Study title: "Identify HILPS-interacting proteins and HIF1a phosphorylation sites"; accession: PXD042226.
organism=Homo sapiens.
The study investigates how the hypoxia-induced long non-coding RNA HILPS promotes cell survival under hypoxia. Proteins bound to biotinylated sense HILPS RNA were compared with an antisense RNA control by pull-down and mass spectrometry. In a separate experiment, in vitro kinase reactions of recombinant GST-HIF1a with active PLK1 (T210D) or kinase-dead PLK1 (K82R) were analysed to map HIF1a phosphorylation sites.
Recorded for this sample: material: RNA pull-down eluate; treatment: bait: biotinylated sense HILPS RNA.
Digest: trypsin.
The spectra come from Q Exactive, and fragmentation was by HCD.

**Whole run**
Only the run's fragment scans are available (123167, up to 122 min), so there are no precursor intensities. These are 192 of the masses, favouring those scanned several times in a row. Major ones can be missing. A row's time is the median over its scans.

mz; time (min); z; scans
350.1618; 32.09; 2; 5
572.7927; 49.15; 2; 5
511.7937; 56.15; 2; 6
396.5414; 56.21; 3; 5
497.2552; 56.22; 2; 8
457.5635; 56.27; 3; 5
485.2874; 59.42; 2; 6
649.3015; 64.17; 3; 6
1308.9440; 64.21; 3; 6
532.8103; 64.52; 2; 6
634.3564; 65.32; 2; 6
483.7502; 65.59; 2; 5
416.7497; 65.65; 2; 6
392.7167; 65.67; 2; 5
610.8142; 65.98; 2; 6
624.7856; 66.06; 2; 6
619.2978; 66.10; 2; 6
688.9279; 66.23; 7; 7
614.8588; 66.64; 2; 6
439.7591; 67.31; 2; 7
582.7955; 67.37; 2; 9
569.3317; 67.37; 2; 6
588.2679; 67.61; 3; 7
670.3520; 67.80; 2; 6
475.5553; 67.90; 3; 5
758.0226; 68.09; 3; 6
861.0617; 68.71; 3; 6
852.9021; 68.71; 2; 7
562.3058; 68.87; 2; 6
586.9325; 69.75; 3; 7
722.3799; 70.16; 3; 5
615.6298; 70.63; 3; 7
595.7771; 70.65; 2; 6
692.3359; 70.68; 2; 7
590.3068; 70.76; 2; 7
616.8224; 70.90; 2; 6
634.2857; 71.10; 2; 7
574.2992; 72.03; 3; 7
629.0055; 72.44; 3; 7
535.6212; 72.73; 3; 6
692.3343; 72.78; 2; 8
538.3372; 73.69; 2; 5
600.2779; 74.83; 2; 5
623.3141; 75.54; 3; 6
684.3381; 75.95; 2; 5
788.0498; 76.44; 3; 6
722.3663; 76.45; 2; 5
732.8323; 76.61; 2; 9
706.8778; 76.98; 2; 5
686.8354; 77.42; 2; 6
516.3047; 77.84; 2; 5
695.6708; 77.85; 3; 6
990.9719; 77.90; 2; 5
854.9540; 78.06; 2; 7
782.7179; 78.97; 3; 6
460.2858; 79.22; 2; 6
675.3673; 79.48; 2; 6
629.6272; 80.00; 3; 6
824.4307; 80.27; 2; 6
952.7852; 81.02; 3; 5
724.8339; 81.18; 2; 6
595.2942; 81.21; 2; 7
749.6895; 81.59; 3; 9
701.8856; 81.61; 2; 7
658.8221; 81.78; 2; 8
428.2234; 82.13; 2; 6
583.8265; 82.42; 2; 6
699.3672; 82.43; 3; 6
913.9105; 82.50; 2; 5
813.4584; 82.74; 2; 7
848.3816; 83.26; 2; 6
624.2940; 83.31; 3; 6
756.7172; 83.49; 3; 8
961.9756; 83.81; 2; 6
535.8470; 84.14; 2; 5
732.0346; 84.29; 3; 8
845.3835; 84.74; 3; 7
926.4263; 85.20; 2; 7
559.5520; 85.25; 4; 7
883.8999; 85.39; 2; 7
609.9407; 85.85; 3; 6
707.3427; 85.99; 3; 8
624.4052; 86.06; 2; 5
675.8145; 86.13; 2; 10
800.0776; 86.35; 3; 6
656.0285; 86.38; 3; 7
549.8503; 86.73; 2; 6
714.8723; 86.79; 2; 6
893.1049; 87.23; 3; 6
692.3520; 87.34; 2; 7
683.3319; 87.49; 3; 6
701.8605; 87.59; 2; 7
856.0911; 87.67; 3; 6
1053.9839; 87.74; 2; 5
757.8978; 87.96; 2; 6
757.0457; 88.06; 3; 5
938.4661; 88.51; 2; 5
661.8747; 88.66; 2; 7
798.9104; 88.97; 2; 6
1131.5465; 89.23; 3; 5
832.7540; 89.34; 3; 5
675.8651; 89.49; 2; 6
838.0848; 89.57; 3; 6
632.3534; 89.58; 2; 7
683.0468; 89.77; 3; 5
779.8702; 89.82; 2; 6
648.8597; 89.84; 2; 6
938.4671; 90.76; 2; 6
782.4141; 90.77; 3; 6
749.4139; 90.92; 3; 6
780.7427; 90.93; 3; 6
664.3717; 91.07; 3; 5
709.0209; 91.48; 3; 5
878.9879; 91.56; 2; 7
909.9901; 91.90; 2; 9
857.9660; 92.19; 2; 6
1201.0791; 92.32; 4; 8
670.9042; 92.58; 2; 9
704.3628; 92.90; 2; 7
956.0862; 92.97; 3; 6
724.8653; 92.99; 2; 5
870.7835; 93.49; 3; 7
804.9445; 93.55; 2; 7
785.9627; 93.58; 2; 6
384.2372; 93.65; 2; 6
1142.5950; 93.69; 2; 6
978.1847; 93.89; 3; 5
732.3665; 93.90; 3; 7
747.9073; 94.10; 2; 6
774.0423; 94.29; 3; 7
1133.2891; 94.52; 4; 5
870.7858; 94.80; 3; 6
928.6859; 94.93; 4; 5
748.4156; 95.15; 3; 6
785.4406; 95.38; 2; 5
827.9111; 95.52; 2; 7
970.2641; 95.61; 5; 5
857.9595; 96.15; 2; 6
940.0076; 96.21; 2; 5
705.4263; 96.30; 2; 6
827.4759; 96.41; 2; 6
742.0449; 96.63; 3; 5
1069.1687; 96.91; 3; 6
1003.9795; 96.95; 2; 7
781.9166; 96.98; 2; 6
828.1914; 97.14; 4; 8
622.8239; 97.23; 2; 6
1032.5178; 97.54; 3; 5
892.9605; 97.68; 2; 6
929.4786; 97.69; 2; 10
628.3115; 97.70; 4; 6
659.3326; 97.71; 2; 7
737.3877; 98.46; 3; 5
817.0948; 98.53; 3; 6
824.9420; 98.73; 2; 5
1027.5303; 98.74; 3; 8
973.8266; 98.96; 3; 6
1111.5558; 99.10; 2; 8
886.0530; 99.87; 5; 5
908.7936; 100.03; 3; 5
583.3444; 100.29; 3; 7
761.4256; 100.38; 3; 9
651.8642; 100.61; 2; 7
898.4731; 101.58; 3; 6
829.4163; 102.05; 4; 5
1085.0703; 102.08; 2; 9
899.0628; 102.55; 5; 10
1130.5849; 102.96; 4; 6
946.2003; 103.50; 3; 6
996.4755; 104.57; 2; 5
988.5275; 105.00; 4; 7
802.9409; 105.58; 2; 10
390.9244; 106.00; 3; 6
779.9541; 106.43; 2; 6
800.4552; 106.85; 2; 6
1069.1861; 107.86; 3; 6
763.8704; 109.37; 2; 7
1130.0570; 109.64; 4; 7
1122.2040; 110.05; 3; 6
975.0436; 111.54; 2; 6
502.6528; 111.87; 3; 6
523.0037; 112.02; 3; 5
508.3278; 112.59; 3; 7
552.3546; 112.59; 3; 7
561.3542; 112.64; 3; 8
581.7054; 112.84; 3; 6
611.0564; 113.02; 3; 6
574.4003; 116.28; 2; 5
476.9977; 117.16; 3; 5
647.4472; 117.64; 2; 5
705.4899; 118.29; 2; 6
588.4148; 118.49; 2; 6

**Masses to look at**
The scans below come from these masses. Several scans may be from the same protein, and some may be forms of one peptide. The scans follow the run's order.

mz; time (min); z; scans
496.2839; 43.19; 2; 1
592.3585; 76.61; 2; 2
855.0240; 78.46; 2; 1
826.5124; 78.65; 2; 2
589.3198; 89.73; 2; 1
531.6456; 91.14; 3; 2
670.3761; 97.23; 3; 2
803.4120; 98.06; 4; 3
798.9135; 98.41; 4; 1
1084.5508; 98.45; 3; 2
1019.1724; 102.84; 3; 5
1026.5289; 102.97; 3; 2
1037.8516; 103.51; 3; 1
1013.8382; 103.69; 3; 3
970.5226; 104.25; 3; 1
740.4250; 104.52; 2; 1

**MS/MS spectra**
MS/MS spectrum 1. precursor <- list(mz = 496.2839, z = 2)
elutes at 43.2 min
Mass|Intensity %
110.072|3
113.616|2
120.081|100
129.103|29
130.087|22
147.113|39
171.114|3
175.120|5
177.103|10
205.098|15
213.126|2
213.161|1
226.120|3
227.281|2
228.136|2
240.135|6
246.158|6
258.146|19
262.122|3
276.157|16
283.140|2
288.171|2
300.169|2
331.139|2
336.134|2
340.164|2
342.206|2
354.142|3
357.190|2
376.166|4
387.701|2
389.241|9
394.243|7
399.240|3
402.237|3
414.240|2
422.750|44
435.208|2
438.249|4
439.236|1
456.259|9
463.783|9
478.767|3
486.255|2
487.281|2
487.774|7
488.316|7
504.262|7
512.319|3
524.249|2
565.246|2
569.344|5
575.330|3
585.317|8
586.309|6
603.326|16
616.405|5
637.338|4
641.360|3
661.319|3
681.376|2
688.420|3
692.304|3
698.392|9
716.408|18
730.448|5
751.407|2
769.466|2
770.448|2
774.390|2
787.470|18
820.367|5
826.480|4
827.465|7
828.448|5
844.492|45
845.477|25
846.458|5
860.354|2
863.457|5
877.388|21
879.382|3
Suggested sequence: FGGNKVIEK
ID confidence: 99%
Protein: Acetyl-CoA carboxylase 1 (ACACA, Q13085)
Matched peaks:
immonium F	120.081
y1-H2O	129.103
y1-NH3	130.087
y1	147.113
a2	177.103
b2	205.098
internal-VI	213.161
y2-H2O	258.146
b3	262.122
y2	276.157
internal-GNK	300.169
internal-VIE	342.206
internal-GGNK	357.190
b4	376.166
y3	389.241
y7^2	394.243
internal-GNKV	399.240
y8-NH3^2	414.240
y8^2	422.750
precursor-H2O^2	487.281
precursor-NH3^2	487.774
b5	504.262
a6	575.330
b6-H2O	585.317
b6	603.326
y5	616.405
a7	688.420
b7	716.408
y6	730.448
y7-H2O	769.466
y7-NH3	770.448
y7	787.470
y8-H2O	826.480
y8-NH3	827.465
y8	844.492

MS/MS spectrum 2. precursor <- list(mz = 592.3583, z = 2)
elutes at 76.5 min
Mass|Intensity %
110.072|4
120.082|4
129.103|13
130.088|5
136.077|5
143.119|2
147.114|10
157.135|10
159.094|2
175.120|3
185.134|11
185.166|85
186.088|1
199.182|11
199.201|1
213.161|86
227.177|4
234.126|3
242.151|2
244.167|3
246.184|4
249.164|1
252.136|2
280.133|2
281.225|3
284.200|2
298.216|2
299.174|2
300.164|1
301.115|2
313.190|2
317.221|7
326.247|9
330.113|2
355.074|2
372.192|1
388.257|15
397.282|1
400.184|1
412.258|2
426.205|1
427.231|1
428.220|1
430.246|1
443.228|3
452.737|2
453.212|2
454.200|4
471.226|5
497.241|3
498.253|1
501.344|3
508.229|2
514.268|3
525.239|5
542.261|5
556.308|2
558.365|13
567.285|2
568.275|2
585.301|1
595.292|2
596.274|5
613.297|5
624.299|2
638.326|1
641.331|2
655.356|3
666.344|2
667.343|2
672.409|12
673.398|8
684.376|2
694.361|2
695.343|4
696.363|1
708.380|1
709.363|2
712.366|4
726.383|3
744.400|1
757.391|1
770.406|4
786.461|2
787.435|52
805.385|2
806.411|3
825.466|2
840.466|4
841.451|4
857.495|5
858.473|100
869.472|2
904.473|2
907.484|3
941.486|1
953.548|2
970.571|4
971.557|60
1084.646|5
Suggested sequence: VLIAN[+0.9840]NGIAAVK
ID confidence: 55%
Other contenders: VLIANN[+0.9840]GIAAVK 45%
Too few site-determining ions to place the modification firmly.
Protein: Acetyl-CoA carboxylase 1 (ACACA, Q13085) (or a close relative)
Matched peaks for the leading candidate:
y1-H2O	129.103
y1-NH3	130.088
y1	147.114
a2	185.166
internal-LI-CO	199.182
b2	213.161
internal-LI	227.177
internal-GIA	242.151
y2	246.184
internal-LIA	298.216
internal-AN[+0.9840]N	301.115
internal-GIAA	313.190
y3	317.221
b3	326.247
y4	388.257
b4	397.282
internal-N[+0.9840]NGI	400.184
y5	501.344
y6	558.365
b7-NH3	666.344
y7	672.409
y8-NH3	770.406
y8	787.435
y9-NH3	841.451
y9	858.473
y10	971.557
y11	1084.646

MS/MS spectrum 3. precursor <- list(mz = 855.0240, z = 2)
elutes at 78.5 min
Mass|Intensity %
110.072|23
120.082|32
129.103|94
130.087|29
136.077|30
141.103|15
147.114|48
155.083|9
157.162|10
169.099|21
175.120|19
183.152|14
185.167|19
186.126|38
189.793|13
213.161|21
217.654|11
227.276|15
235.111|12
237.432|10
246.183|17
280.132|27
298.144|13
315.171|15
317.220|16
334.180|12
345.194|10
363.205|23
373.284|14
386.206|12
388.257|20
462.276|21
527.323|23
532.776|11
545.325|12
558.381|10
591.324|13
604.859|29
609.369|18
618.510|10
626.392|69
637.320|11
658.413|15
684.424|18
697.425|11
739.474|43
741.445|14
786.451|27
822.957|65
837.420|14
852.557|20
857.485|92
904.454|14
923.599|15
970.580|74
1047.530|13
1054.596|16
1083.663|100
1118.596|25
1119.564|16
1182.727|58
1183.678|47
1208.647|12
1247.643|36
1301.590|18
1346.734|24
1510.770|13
Suggested sequence: VIEK[+57.0215]VLIANNGIAAVK
ID confidence: 65%
Other contenders: VIE[+57.0215]KVLIANNGIAAVK 10%
Too few site-determining ions to place the modification firmly.
Protein: Acetyl-CoA carboxylase 1 (ACACA, Q13085) (or a close relative), if the peptide is right
Matched peaks for the leading candidate:
y1-H2O	129.103
y1-NH3	130.087
y1	147.114
a2	185.167
b2	213.161
y2	246.183
y3	317.220
y4	388.257
b4	527.323
b11^2	604.859
b5-NH3	609.369
b5	626.392
y13^2	684.424
b6	739.474
y8	786.451
b7	852.557
y9	857.485
b8	923.599
y10	970.580
y11	1083.663
y12	1182.727

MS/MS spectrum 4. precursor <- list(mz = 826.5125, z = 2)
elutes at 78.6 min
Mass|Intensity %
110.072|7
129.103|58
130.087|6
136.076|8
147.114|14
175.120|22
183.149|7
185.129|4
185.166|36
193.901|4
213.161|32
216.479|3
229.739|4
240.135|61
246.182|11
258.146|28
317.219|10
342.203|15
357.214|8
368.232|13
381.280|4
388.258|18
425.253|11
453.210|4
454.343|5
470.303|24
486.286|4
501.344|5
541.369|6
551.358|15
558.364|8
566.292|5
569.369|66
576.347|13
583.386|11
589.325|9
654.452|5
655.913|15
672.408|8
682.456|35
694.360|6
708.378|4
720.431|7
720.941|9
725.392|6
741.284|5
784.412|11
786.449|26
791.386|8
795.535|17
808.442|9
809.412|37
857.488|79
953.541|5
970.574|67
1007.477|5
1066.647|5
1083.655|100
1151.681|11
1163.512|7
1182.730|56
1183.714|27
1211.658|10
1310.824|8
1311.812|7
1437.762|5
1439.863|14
Suggested sequence: VIEKVLIANNGIAAVK
ID confidence: 99%
Protein: Acetyl-CoA carboxylase 1 (ACACA, Q13085) (or a close relative)
Matched peaks:
y1-H2O	129.103
y1-NH3	130.087
y1	147.114
internal-IA	185.129
a2	185.166
b2	213.161
internal-EK-H2O	240.135
y2	246.182
internal-EK	258.146
y3	317.219
b3	342.203
internal-EKV	357.214
y4	388.258
internal-KVLI	454.343
b4	470.303
y5	501.344
b5-H2O	551.358
y6	558.364
b5	569.369
b11^2	576.347
y13^2	655.913
y7	672.408
b6	682.456
y14^2	720.431
y8	786.449
b7	795.535
y9	857.488
y10-NH3	953.541
y10	970.574
y11-NH3	1066.647
y11	1083.655
b11	1151.681
y12	1182.730
y13	1310.824
y14	1439.863

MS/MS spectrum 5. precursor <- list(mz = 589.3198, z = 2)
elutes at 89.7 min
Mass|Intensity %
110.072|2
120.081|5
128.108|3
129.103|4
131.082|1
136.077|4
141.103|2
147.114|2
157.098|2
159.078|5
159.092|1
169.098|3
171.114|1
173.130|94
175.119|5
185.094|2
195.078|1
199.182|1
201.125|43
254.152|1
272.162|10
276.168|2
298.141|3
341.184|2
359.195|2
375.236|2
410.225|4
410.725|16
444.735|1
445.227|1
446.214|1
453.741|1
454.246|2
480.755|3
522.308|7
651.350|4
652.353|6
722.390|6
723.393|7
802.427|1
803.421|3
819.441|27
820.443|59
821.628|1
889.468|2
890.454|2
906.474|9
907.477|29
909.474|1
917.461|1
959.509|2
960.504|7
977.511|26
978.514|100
Suggested sequence: TVASPAEFVTR
ID confidence: 99%
Protein: Acetyl-CoA carboxylase 1 (ACACA, Q13085) (or a close relative)
Matched peaks:
immonium F	120.081
internal-AS-CO	131.082
internal-PA-CO	141.103
internal-SP-CO	157.098
internal-AS	159.078
internal-PA	169.098
internal-VA	171.114
a2	173.130
y1	175.119
internal-SP	185.094
b2	201.125
b3-H2O	254.152
b3	272.162
y2	276.168
internal-PAE	298.141
b4-H2O	341.184
b4	359.195
y3	375.236
y7^2	410.225
y8-H2O^2	444.735
y8-NH3^2	445.227
y8^2	453.741
y4	522.308
y5	651.350
y6	722.390
y7	819.441
y8	906.474
y9-H2O	959.509
y9	977.511

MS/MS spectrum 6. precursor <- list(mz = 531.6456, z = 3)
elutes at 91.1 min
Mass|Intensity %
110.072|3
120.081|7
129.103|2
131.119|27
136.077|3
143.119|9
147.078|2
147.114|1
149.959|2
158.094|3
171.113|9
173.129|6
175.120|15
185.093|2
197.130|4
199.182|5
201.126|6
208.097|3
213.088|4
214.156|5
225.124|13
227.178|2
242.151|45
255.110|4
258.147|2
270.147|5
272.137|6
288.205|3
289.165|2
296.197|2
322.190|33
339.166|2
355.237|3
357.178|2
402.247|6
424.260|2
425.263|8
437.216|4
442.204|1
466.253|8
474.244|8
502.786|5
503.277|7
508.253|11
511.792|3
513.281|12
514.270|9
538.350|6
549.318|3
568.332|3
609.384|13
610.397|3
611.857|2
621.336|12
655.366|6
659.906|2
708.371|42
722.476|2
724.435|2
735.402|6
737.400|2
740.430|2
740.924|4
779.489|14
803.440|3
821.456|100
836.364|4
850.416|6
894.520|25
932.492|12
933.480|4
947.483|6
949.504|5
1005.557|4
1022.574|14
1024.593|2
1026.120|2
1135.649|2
Suggested sequence: LGISSLQDGLALHIR
ID confidence: 99%
Protein: Acetyl-CoA carboxylase 1 (ACACA, Q13085)
Matched peaks:
immonium H	110.072
a2	143.119
y1-NH3	158.094
b2	171.113
y1	175.120
internal-GLA	242.151
internal-GIS	258.147
y2	288.205
internal-ALH	322.190
internal-GLAL	355.237
internal-LQD	357.178
y3	425.263
y9-H2O^2	502.786
y9-NH3^2	503.277
y9^2	511.792
y4	538.350
y10^2	568.332
y5	609.384
y11^2	611.857
y12^2	655.366
y6	722.476
y14^2	740.430
y7	779.489
y8	894.520
y9-NH3	1005.557
y9	1022.574
y10	1135.649

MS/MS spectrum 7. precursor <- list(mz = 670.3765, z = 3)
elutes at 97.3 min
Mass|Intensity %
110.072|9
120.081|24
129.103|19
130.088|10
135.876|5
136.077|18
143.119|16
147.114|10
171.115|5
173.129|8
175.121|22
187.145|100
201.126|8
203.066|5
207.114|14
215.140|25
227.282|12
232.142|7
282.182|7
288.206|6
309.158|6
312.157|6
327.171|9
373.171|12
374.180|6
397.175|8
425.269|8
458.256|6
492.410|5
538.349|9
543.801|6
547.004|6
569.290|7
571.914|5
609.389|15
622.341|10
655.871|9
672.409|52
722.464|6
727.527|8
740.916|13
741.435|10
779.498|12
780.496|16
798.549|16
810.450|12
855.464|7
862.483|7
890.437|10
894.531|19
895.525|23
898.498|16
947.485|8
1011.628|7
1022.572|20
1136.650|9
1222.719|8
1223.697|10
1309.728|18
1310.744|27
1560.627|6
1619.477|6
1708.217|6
Against scan 6, this peptide measures about 416.19 Da heavier. Shared peaks include scan 6's y2, y3, y4, y5, y6, y7, y8 and y9.
Suggested sequence: TLSDLGISSLQDGLALHIR
ID confidence: 99%
Protein: Acetyl-CoA carboxylase 1 (ACACA, Q13085)
Matched peaks:
immonium H	110.072
y1	175.121
a2	187.145
b2	215.140
y2	288.206
y3	425.269
y4	538.349
b6-H2O	569.290
y5	609.389
y6	722.464
y7	779.498
y8	894.531
y9	1022.572
y11	1222.719
y12	1309.728

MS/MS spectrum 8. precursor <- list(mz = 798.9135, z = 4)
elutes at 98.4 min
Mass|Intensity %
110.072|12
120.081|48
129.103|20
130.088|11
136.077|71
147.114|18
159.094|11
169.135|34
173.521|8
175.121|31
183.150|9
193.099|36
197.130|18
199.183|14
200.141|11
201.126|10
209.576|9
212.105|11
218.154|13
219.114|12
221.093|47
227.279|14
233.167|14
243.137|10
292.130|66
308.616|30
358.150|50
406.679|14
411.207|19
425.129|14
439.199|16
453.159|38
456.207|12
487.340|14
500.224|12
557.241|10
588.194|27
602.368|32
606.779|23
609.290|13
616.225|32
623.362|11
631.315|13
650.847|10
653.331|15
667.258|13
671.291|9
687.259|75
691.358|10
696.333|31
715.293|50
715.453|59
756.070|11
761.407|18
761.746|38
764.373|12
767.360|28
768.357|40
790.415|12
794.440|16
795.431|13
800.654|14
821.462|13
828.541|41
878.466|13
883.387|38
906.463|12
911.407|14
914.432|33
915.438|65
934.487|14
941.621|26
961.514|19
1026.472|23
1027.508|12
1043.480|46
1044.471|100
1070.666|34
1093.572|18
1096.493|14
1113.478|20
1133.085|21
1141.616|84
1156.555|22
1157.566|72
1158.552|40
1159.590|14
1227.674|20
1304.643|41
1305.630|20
Suggested sequence: M[+15.9949]AD[-18.0106]HYVPVPGGPNNNNYANVELILDIAKR
ID confidence: 35%
Protein: Acetyl-CoA carboxylase 1 (ACACA, Q13085), if the peptide is right
Matched peaks:
immonium H	110.072
immonium Y	136.077
y1	175.121
internal-PGG	212.105
b5^2	308.616
b6^2	358.150
b7^2	406.679
b4	453.159
b8^2	456.207
y4	487.340
y5	602.368
b5	616.225
b6	715.293
y6	715.453
y21^3	761.407
y21^3 M+1	761.746
y22^3	794.440
y7	828.541
b8	911.407
y8	941.621
y9	1070.666
y21-NH3^2	1133.085
y21^2	1141.616

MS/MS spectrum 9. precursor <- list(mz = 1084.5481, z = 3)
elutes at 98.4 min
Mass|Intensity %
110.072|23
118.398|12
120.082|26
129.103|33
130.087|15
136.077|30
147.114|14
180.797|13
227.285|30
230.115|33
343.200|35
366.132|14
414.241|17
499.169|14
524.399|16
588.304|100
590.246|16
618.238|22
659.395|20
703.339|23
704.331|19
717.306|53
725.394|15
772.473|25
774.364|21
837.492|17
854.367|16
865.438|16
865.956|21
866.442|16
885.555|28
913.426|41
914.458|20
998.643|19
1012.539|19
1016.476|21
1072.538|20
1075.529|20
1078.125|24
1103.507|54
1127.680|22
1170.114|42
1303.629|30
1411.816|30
Suggested sequence: MADHYVPVPGGPNNNNYANVELILDIAK[+57.0215]R
ID confidence: 20%
Other contenders: MADHYVPVPGGPNNNNYANVELILD[+57.0215]IAKR 15%
Too few site-determining ions to place the modification firmly.
Protein: Acetyl-CoA carboxylase 1 (ACACA, Q13085), if the peptide is right
Matched peaks for the leading candidate:
immonium H	110.072
immonium Y	136.077
a5	590.246
b5	618.238
y5	659.395
b6	717.306
y6	772.473
y7	885.555
b8	913.426
y8	998.643
y9	1127.680
y21^2	1170.114
y12	1411.816

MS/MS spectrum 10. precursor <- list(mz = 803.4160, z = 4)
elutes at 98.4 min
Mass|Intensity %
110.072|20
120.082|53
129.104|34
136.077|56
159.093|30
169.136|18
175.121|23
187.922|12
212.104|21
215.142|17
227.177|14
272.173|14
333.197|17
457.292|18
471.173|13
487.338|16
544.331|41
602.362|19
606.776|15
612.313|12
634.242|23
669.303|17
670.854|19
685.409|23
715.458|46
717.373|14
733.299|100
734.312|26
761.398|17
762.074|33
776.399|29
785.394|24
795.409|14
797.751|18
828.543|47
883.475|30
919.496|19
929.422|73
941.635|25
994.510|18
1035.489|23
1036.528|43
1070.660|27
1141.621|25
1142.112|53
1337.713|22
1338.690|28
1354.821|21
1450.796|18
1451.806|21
Suggested sequence: M[+15.9949]ADHYVPVPGGPNNNNYANVELILDIAKR
ID confidence: 90%
Protein: Acetyl-CoA carboxylase 1 (ACACA, Q13085)
Matched peaks:
immonium H	110.072
immonium Y	136.077
y1	175.121
internal-PGG	212.104
b4	471.173
y4	487.338
y5	602.362
b5	634.242
b6-CH4SO	669.303
y6	715.458
b6	733.299
y21^3	761.398
y7	828.543
b8	929.422
y8	941.635
y9	1070.660
y21^2	1141.621
y12	1354.821

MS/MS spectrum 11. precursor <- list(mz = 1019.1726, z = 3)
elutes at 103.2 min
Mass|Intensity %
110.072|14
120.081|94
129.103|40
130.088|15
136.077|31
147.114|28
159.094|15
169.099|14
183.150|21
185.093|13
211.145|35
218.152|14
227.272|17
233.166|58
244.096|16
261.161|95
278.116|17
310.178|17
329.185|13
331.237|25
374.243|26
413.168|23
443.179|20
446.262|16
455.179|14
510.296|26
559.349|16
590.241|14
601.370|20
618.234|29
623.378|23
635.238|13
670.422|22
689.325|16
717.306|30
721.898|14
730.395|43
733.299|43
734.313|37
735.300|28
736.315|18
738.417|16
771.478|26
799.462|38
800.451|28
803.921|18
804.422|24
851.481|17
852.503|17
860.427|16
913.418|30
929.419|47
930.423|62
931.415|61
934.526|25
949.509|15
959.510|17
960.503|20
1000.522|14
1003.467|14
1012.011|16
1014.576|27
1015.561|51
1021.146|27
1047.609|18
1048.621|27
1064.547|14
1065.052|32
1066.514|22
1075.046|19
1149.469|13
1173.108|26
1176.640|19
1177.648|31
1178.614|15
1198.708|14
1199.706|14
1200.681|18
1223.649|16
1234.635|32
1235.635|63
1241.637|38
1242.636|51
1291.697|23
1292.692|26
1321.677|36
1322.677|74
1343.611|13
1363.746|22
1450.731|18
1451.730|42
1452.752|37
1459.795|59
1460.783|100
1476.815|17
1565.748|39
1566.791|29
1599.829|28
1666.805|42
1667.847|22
Suggested sequence: MADHYVPVP[+15.9949]GGPNNNNYAN[+0.9840]VELILDIAK
ID confidence: 45%
Other contenders: MADHYVP[+15.9949]VPGGPNNNNYAN[+0.9840]VELILDIAK 20%; M[+15.9949]ADHYVPVPGGPNNNN[+0.9840]YANVELILDIAK 5%
Too few site-determining ions to place the modification firmly.
Protein: Acetyl-CoA carboxylase 1 (ACACA, Q13085), if the peptide is right
Matched peaks for the leading candidate:
immonium H	110.072
y1-H2O	129.103
y1-NH3	130.088
immonium Y	136.077
y1	147.114
y2	218.152
y3	331.237
y4	446.262
b4	455.179
y5	559.349
a5	590.241
b5	618.234
b6	717.306
y13-NH3^2	730.395
b8	913.418
y17-H2O^2	949.509
y11	1199.706
y13-NH3	1459.795
y13	1476.815

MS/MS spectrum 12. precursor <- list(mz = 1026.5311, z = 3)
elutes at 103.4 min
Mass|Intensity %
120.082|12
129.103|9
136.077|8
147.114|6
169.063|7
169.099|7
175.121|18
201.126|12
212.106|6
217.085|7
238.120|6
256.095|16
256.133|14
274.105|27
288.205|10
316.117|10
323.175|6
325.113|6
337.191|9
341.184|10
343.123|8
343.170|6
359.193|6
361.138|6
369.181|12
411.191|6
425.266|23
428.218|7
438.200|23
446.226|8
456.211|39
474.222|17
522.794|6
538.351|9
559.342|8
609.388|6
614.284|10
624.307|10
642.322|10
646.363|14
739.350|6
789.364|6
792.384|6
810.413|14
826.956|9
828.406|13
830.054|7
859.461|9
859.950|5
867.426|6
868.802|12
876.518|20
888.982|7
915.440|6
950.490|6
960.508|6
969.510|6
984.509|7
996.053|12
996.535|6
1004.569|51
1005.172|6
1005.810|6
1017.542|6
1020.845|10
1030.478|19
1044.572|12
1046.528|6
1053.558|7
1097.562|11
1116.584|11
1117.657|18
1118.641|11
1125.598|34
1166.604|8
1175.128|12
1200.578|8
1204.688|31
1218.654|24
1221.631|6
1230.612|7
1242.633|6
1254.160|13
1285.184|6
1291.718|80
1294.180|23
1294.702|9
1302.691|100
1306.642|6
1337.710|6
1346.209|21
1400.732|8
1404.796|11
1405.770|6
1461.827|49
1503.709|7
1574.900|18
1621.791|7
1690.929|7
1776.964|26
Compared with scan 7, this peptide measures about 1068.46 Da heavier. The peaks in common include scan 7's y1, y2, y3, y4 and y5.
Suggested sequence: EGSLSPASVGSDTLSDLGISSLQD[-18.0106]GLALHIR
ID confidence: 85%
Protein: Acetyl-CoA carboxylase 1 (ACACA, Q13085)
Matched peaks:
b2-H2O	169.063
internal-PA	169.099
y1	175.121
internal-SL	201.126
internal-DT	217.085
internal-SPA-H2O	238.120
b3-H2O	256.095
internal-SPA	256.133
b3	274.105
y2	288.205
internal-GSDT	361.138
b4-H2O	369.181
y3	425.266
a5	446.226
b5-H2O	456.211
b5	474.222
y4	538.351
y5	609.388
b7-H2O	624.307
b7	642.322
y12^2	646.363
b9-H2O	810.413
b9	828.406
b10-H2O	867.426
y8	876.518
y17^2	888.982
y19^2	996.053
y9	1004.569
precursor-NH3^3	1020.845
y20-H2O^2	1044.572
y20^2	1053.558
y22-H2O^2	1116.584
y10	1117.657
y22^2	1125.598
y23-NH3^2	1166.604
y23^2	1175.128
y11	1204.688
y24^2	1218.654
y25^2	1254.160
y12	1291.718
y26-NH3^2	1294.180
y26^2	1302.691
y27-NH3^2	1337.710
y27^2	1346.209
y13	1404.796
y14	1461.827
b16	1503.709
y15	1574.900
y17	1776.964

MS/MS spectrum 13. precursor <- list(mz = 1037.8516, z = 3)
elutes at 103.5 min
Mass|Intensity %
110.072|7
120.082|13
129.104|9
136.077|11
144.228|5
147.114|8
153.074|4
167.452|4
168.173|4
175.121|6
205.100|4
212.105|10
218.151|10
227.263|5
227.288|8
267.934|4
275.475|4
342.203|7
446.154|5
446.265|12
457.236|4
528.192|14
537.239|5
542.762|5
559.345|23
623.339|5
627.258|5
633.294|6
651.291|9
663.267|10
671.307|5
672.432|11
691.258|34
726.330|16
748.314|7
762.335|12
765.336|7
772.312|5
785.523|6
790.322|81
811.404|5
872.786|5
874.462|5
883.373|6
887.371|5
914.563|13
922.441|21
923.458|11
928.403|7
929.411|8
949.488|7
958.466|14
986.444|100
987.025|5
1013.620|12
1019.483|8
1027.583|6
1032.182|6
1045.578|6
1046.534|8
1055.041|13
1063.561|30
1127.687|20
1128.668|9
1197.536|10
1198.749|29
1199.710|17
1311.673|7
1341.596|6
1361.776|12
Suggested sequence: [+57.0215]-M[+15.9949]ADHYVPVPGGPNNNNYANVELILDIAK
ID confidence: 35%
Other contenders: M[+15.9949]ADH[+57.0215]YVPVPGGPNNNNYANVELILDIAK 25%; M[+15.9949]AD[+57.0215]HYVPVPGGPNNNNYANVELILDIAK 5%; [+57.0215]-MADH[+15.9949]YVPVPGGPNNNNYANVELILDIAK 5%
Too few site-determining ions to place the modification firmly.
Protein: Acetyl-CoA carboxylase 1 (ACACA, Q13085), if the peptide is right
Matched peaks for the leading candidate:
immonium H	110.072
y1-H2O	129.104
immonium Y	136.077
y1	147.114
b2-CH4SO	212.105
y2	218.151
internal-VEL	342.203
y4	446.265
b4	528.192
y5	559.345
b5-CH4SO	627.258
y6	672.432
b5	691.258
b6-CH4SO	726.330
b6-H2O	772.312
y7	785.523
b6	790.322
b7	887.371
y8	914.563
b8-CH4SO	922.441
y17-NH3^2	949.488
b8	986.444
y9	1013.620
precursor-NH3^3	1032.182
y20-NH3^2	1055.041
y20^2	1063.561
y10	1127.687
b11	1197.536
y12	1361.776

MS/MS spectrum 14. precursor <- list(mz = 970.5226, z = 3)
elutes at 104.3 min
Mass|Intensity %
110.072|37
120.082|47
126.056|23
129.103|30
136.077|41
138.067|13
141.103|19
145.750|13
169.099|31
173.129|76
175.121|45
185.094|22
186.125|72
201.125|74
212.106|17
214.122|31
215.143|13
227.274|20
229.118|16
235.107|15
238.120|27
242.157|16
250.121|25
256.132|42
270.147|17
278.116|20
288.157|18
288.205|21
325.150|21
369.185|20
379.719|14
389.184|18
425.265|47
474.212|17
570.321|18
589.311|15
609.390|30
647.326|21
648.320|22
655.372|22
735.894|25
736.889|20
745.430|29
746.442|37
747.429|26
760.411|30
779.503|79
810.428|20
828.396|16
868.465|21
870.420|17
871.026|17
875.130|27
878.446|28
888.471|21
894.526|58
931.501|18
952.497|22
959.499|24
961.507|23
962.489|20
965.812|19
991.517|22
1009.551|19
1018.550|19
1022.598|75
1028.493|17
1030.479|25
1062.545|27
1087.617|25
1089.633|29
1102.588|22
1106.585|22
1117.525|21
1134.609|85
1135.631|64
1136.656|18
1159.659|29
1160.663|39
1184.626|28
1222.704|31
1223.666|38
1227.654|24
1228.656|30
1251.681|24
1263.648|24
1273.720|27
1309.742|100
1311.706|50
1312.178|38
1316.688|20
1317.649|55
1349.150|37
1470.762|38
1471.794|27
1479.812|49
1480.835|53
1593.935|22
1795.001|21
Compared with scan 7, the neutral mass is about 900.44 Da heavier. The peaks in common include that scan's y1, y2, y3, y5, y7, y8, y11 and y12.
Suggested sequence: SLSPASVGSDTLSDLGISSLQDGLALHIR
ID confidence: 99%
Protein: Acetyl-CoA carboxylase 1 (ACACA, Q13085)
Matched peaks:
immonium H	110.072
a2	173.129
y1	175.121
b2	201.125
internal-SPA-H2O	238.120
internal-SPA	256.132
b3-H2O	270.147
b3	288.157
y2	288.205
y3	425.265
y5	609.390
y12^2	655.372
y7	779.503
y8	894.526
y9	1022.598
y22^2	1134.609
y11	1222.704
y24^2	1227.654
y12	1309.742
y26^2	1311.706
b14	1317.649
y14	1479.812
y17	1795.001

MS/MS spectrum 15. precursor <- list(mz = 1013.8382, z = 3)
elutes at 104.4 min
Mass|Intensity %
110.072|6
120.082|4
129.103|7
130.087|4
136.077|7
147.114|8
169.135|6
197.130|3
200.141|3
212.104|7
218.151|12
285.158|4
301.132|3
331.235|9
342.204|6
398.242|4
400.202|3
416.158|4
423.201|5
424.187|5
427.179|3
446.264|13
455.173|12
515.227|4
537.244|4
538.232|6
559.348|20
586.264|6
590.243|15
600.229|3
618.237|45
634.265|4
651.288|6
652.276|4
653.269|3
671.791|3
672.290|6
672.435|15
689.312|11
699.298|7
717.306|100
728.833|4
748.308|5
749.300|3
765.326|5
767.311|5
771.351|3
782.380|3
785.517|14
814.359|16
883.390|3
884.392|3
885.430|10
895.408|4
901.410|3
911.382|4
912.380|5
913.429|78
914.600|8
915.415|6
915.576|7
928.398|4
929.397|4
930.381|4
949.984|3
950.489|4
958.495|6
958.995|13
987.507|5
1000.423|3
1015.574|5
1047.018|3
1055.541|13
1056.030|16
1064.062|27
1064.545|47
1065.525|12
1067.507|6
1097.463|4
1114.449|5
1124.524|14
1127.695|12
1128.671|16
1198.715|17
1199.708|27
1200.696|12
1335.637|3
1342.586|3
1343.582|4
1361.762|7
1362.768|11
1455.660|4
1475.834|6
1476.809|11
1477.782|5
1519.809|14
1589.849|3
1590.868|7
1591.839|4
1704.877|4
Suggested sequence: MADHYVPVPGGPNNNNYAN[+0.9840]VELILDIAK
ID confidence: 85%
Other contenders: MADHYVPVPGGPNNNN[+0.9840]YANVELILDIAK 5%
Too few site-determining ions to place the modification firmly.
Protein: Acetyl-CoA carboxylase 1 (ACACA, Q13085)
Matched peaks for the leading candidate:
immonium H	110.072
y1-H2O	129.103
y1-NH3	130.087
immonium Y	136.077
y1	147.114
internal-VP-CO	169.135
internal-VP	197.130
y2-H2O	200.141
internal-PN	212.104
y2	218.151
internal-HY	301.132
y3	331.235
internal-VEL	342.204
internal-HYV	400.202
internal-DHY	416.158
internal-PGGPN	423.201
a4	427.179
y4	446.264
b4	455.173
internal-DHYV	515.227
internal-PGGPNN	537.244
y5	559.348
a5	590.243
b5-H2O	600.229
b5	618.237
y6	672.435
a6	689.312
b6-H2O	699.298
b6	717.306
y7	785.517
b7	814.359
a8	885.430
b8-H2O	895.408
b8	913.429
y17-NH3^2	949.984
y17-NH3^2 M+1	950.489
y17^2	958.495
y17^2 M+1	958.995
y20-NH3^2	1055.541
b10	1067.507
b11	1124.524
y11	1199.708
b13	1335.637
y12	1362.768
y13	1476.809
y15	1704.877

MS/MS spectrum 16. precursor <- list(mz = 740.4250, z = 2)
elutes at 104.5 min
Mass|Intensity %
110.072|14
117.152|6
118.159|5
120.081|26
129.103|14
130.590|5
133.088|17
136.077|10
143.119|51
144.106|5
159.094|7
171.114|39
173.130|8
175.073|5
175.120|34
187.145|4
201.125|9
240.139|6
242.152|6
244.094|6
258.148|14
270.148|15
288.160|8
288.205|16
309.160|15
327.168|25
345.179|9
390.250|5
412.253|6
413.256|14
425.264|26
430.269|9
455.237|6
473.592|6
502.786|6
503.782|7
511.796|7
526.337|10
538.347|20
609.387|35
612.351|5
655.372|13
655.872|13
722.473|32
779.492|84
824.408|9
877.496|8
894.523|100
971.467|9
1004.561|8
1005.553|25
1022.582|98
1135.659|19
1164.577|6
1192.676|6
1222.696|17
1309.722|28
Compared with scan 6, the neutral mass is about 113.08 Da lighter. Recurring here: scan 6's y5, y6, y7, y8, y9, y9^2, y10 and y12^2.
Suggested sequence: GISSLQDGLALHIR
ID confidence: 99%
Protein: Acetyl-CoA carboxylase 1 (ACACA, Q13085)
Matched peaks:
immonium H	110.072
a2	143.119
b2	171.114
internal-IS-CO	173.130
internal-SS	175.073
y1	175.120
internal-IS	201.125
b3-H2O	240.139
internal-LQ	242.152
internal-QD	244.094
b3	258.148
internal-ISS-H2O	270.148
internal-ISS	288.160
y2	288.205
b4-H2O	327.168
b4	345.179
y7^2	390.250
y3	425.264
y9-H2O^2	502.786
y9^2	511.796
y4	538.347
y5	609.387
y12^2	655.372
y12^2 M+1	655.872
y6	722.473
y7	779.492
y8-NH3	877.496
y8	894.523
y9-H2O	1004.561
y9-NH3	1005.553
y9	1022.582
y10	1135.659
y11	1222.696
y12	1309.722

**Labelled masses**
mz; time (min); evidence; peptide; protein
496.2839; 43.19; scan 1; FGGNKVIEK; ACACA
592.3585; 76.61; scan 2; VLIAN[+0.9840]NGIAAVK (site uncertain); ACACA (or a close relative)
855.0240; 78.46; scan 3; VIEK[+57.0215]VLIANNGIAAVK (uncertain); ACACA (or a close relative), if the peptide is right
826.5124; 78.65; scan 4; VIEKVLIANNGIAAVK; ACACA (or a close relative)
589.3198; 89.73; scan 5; TVASPAEFVTR; ACACA (or a close relative)
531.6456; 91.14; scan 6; LGISSLQDGLALHIR; ACACA
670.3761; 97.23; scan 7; TLSDLGISSLQDGLALHIR; ACACA
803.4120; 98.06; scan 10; M[+15.9949]ADHYVPVPGGPNNNNYANVELILDIAKR; ACACA
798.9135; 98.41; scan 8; M[+15.9949]AD[-18.0106]HYVPVPGGPNNNNYANVELILDIAKR (only a guess); ACACA, if the peptide is right
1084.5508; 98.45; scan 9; MADHYVPVPGGPNNNNYANVELILDIAK[+57.0215]R (only a guess); ACACA, if the peptide is right
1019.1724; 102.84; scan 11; MADHYVPVP[+15.9949]GGPNNNNYAN[+0.9840]VELILDIAK (only a guess); ACACA, if the peptide is right
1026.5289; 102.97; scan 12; EGSLSPASVGSDTLSDLGISSLQD[-18.0106]GLALHIR; ACACA
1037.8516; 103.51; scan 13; [+57.0215]-M[+15.9949]ADHYVPVPGGPNNNNYANVELILDIAK (only a guess); ACACA, if the peptide is right
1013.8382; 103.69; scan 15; MADHYVPVPGGPNNNNYAN[+0.9840]VELILDIAK (site uncertain); ACACA
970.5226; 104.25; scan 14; SLSPASVGSDTLSDLGISSLQDGLALHIR; ACACA
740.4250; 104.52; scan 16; GISSLQDGLALHIR; ACACA

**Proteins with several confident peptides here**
- Scans 1, 2, 4, 5, 6, 7, 10, 12, 14, 15 and 16: 11 peptides of Acetyl-CoA carboxylase 1 (ACACA, Q13085). These scans cover residues 46-76, 101-132 and 171-199 of its 2346 residues. 3 of the peptides could also come from a close relative. Scans 3, 8, 9, 11 and 13 may belong here too.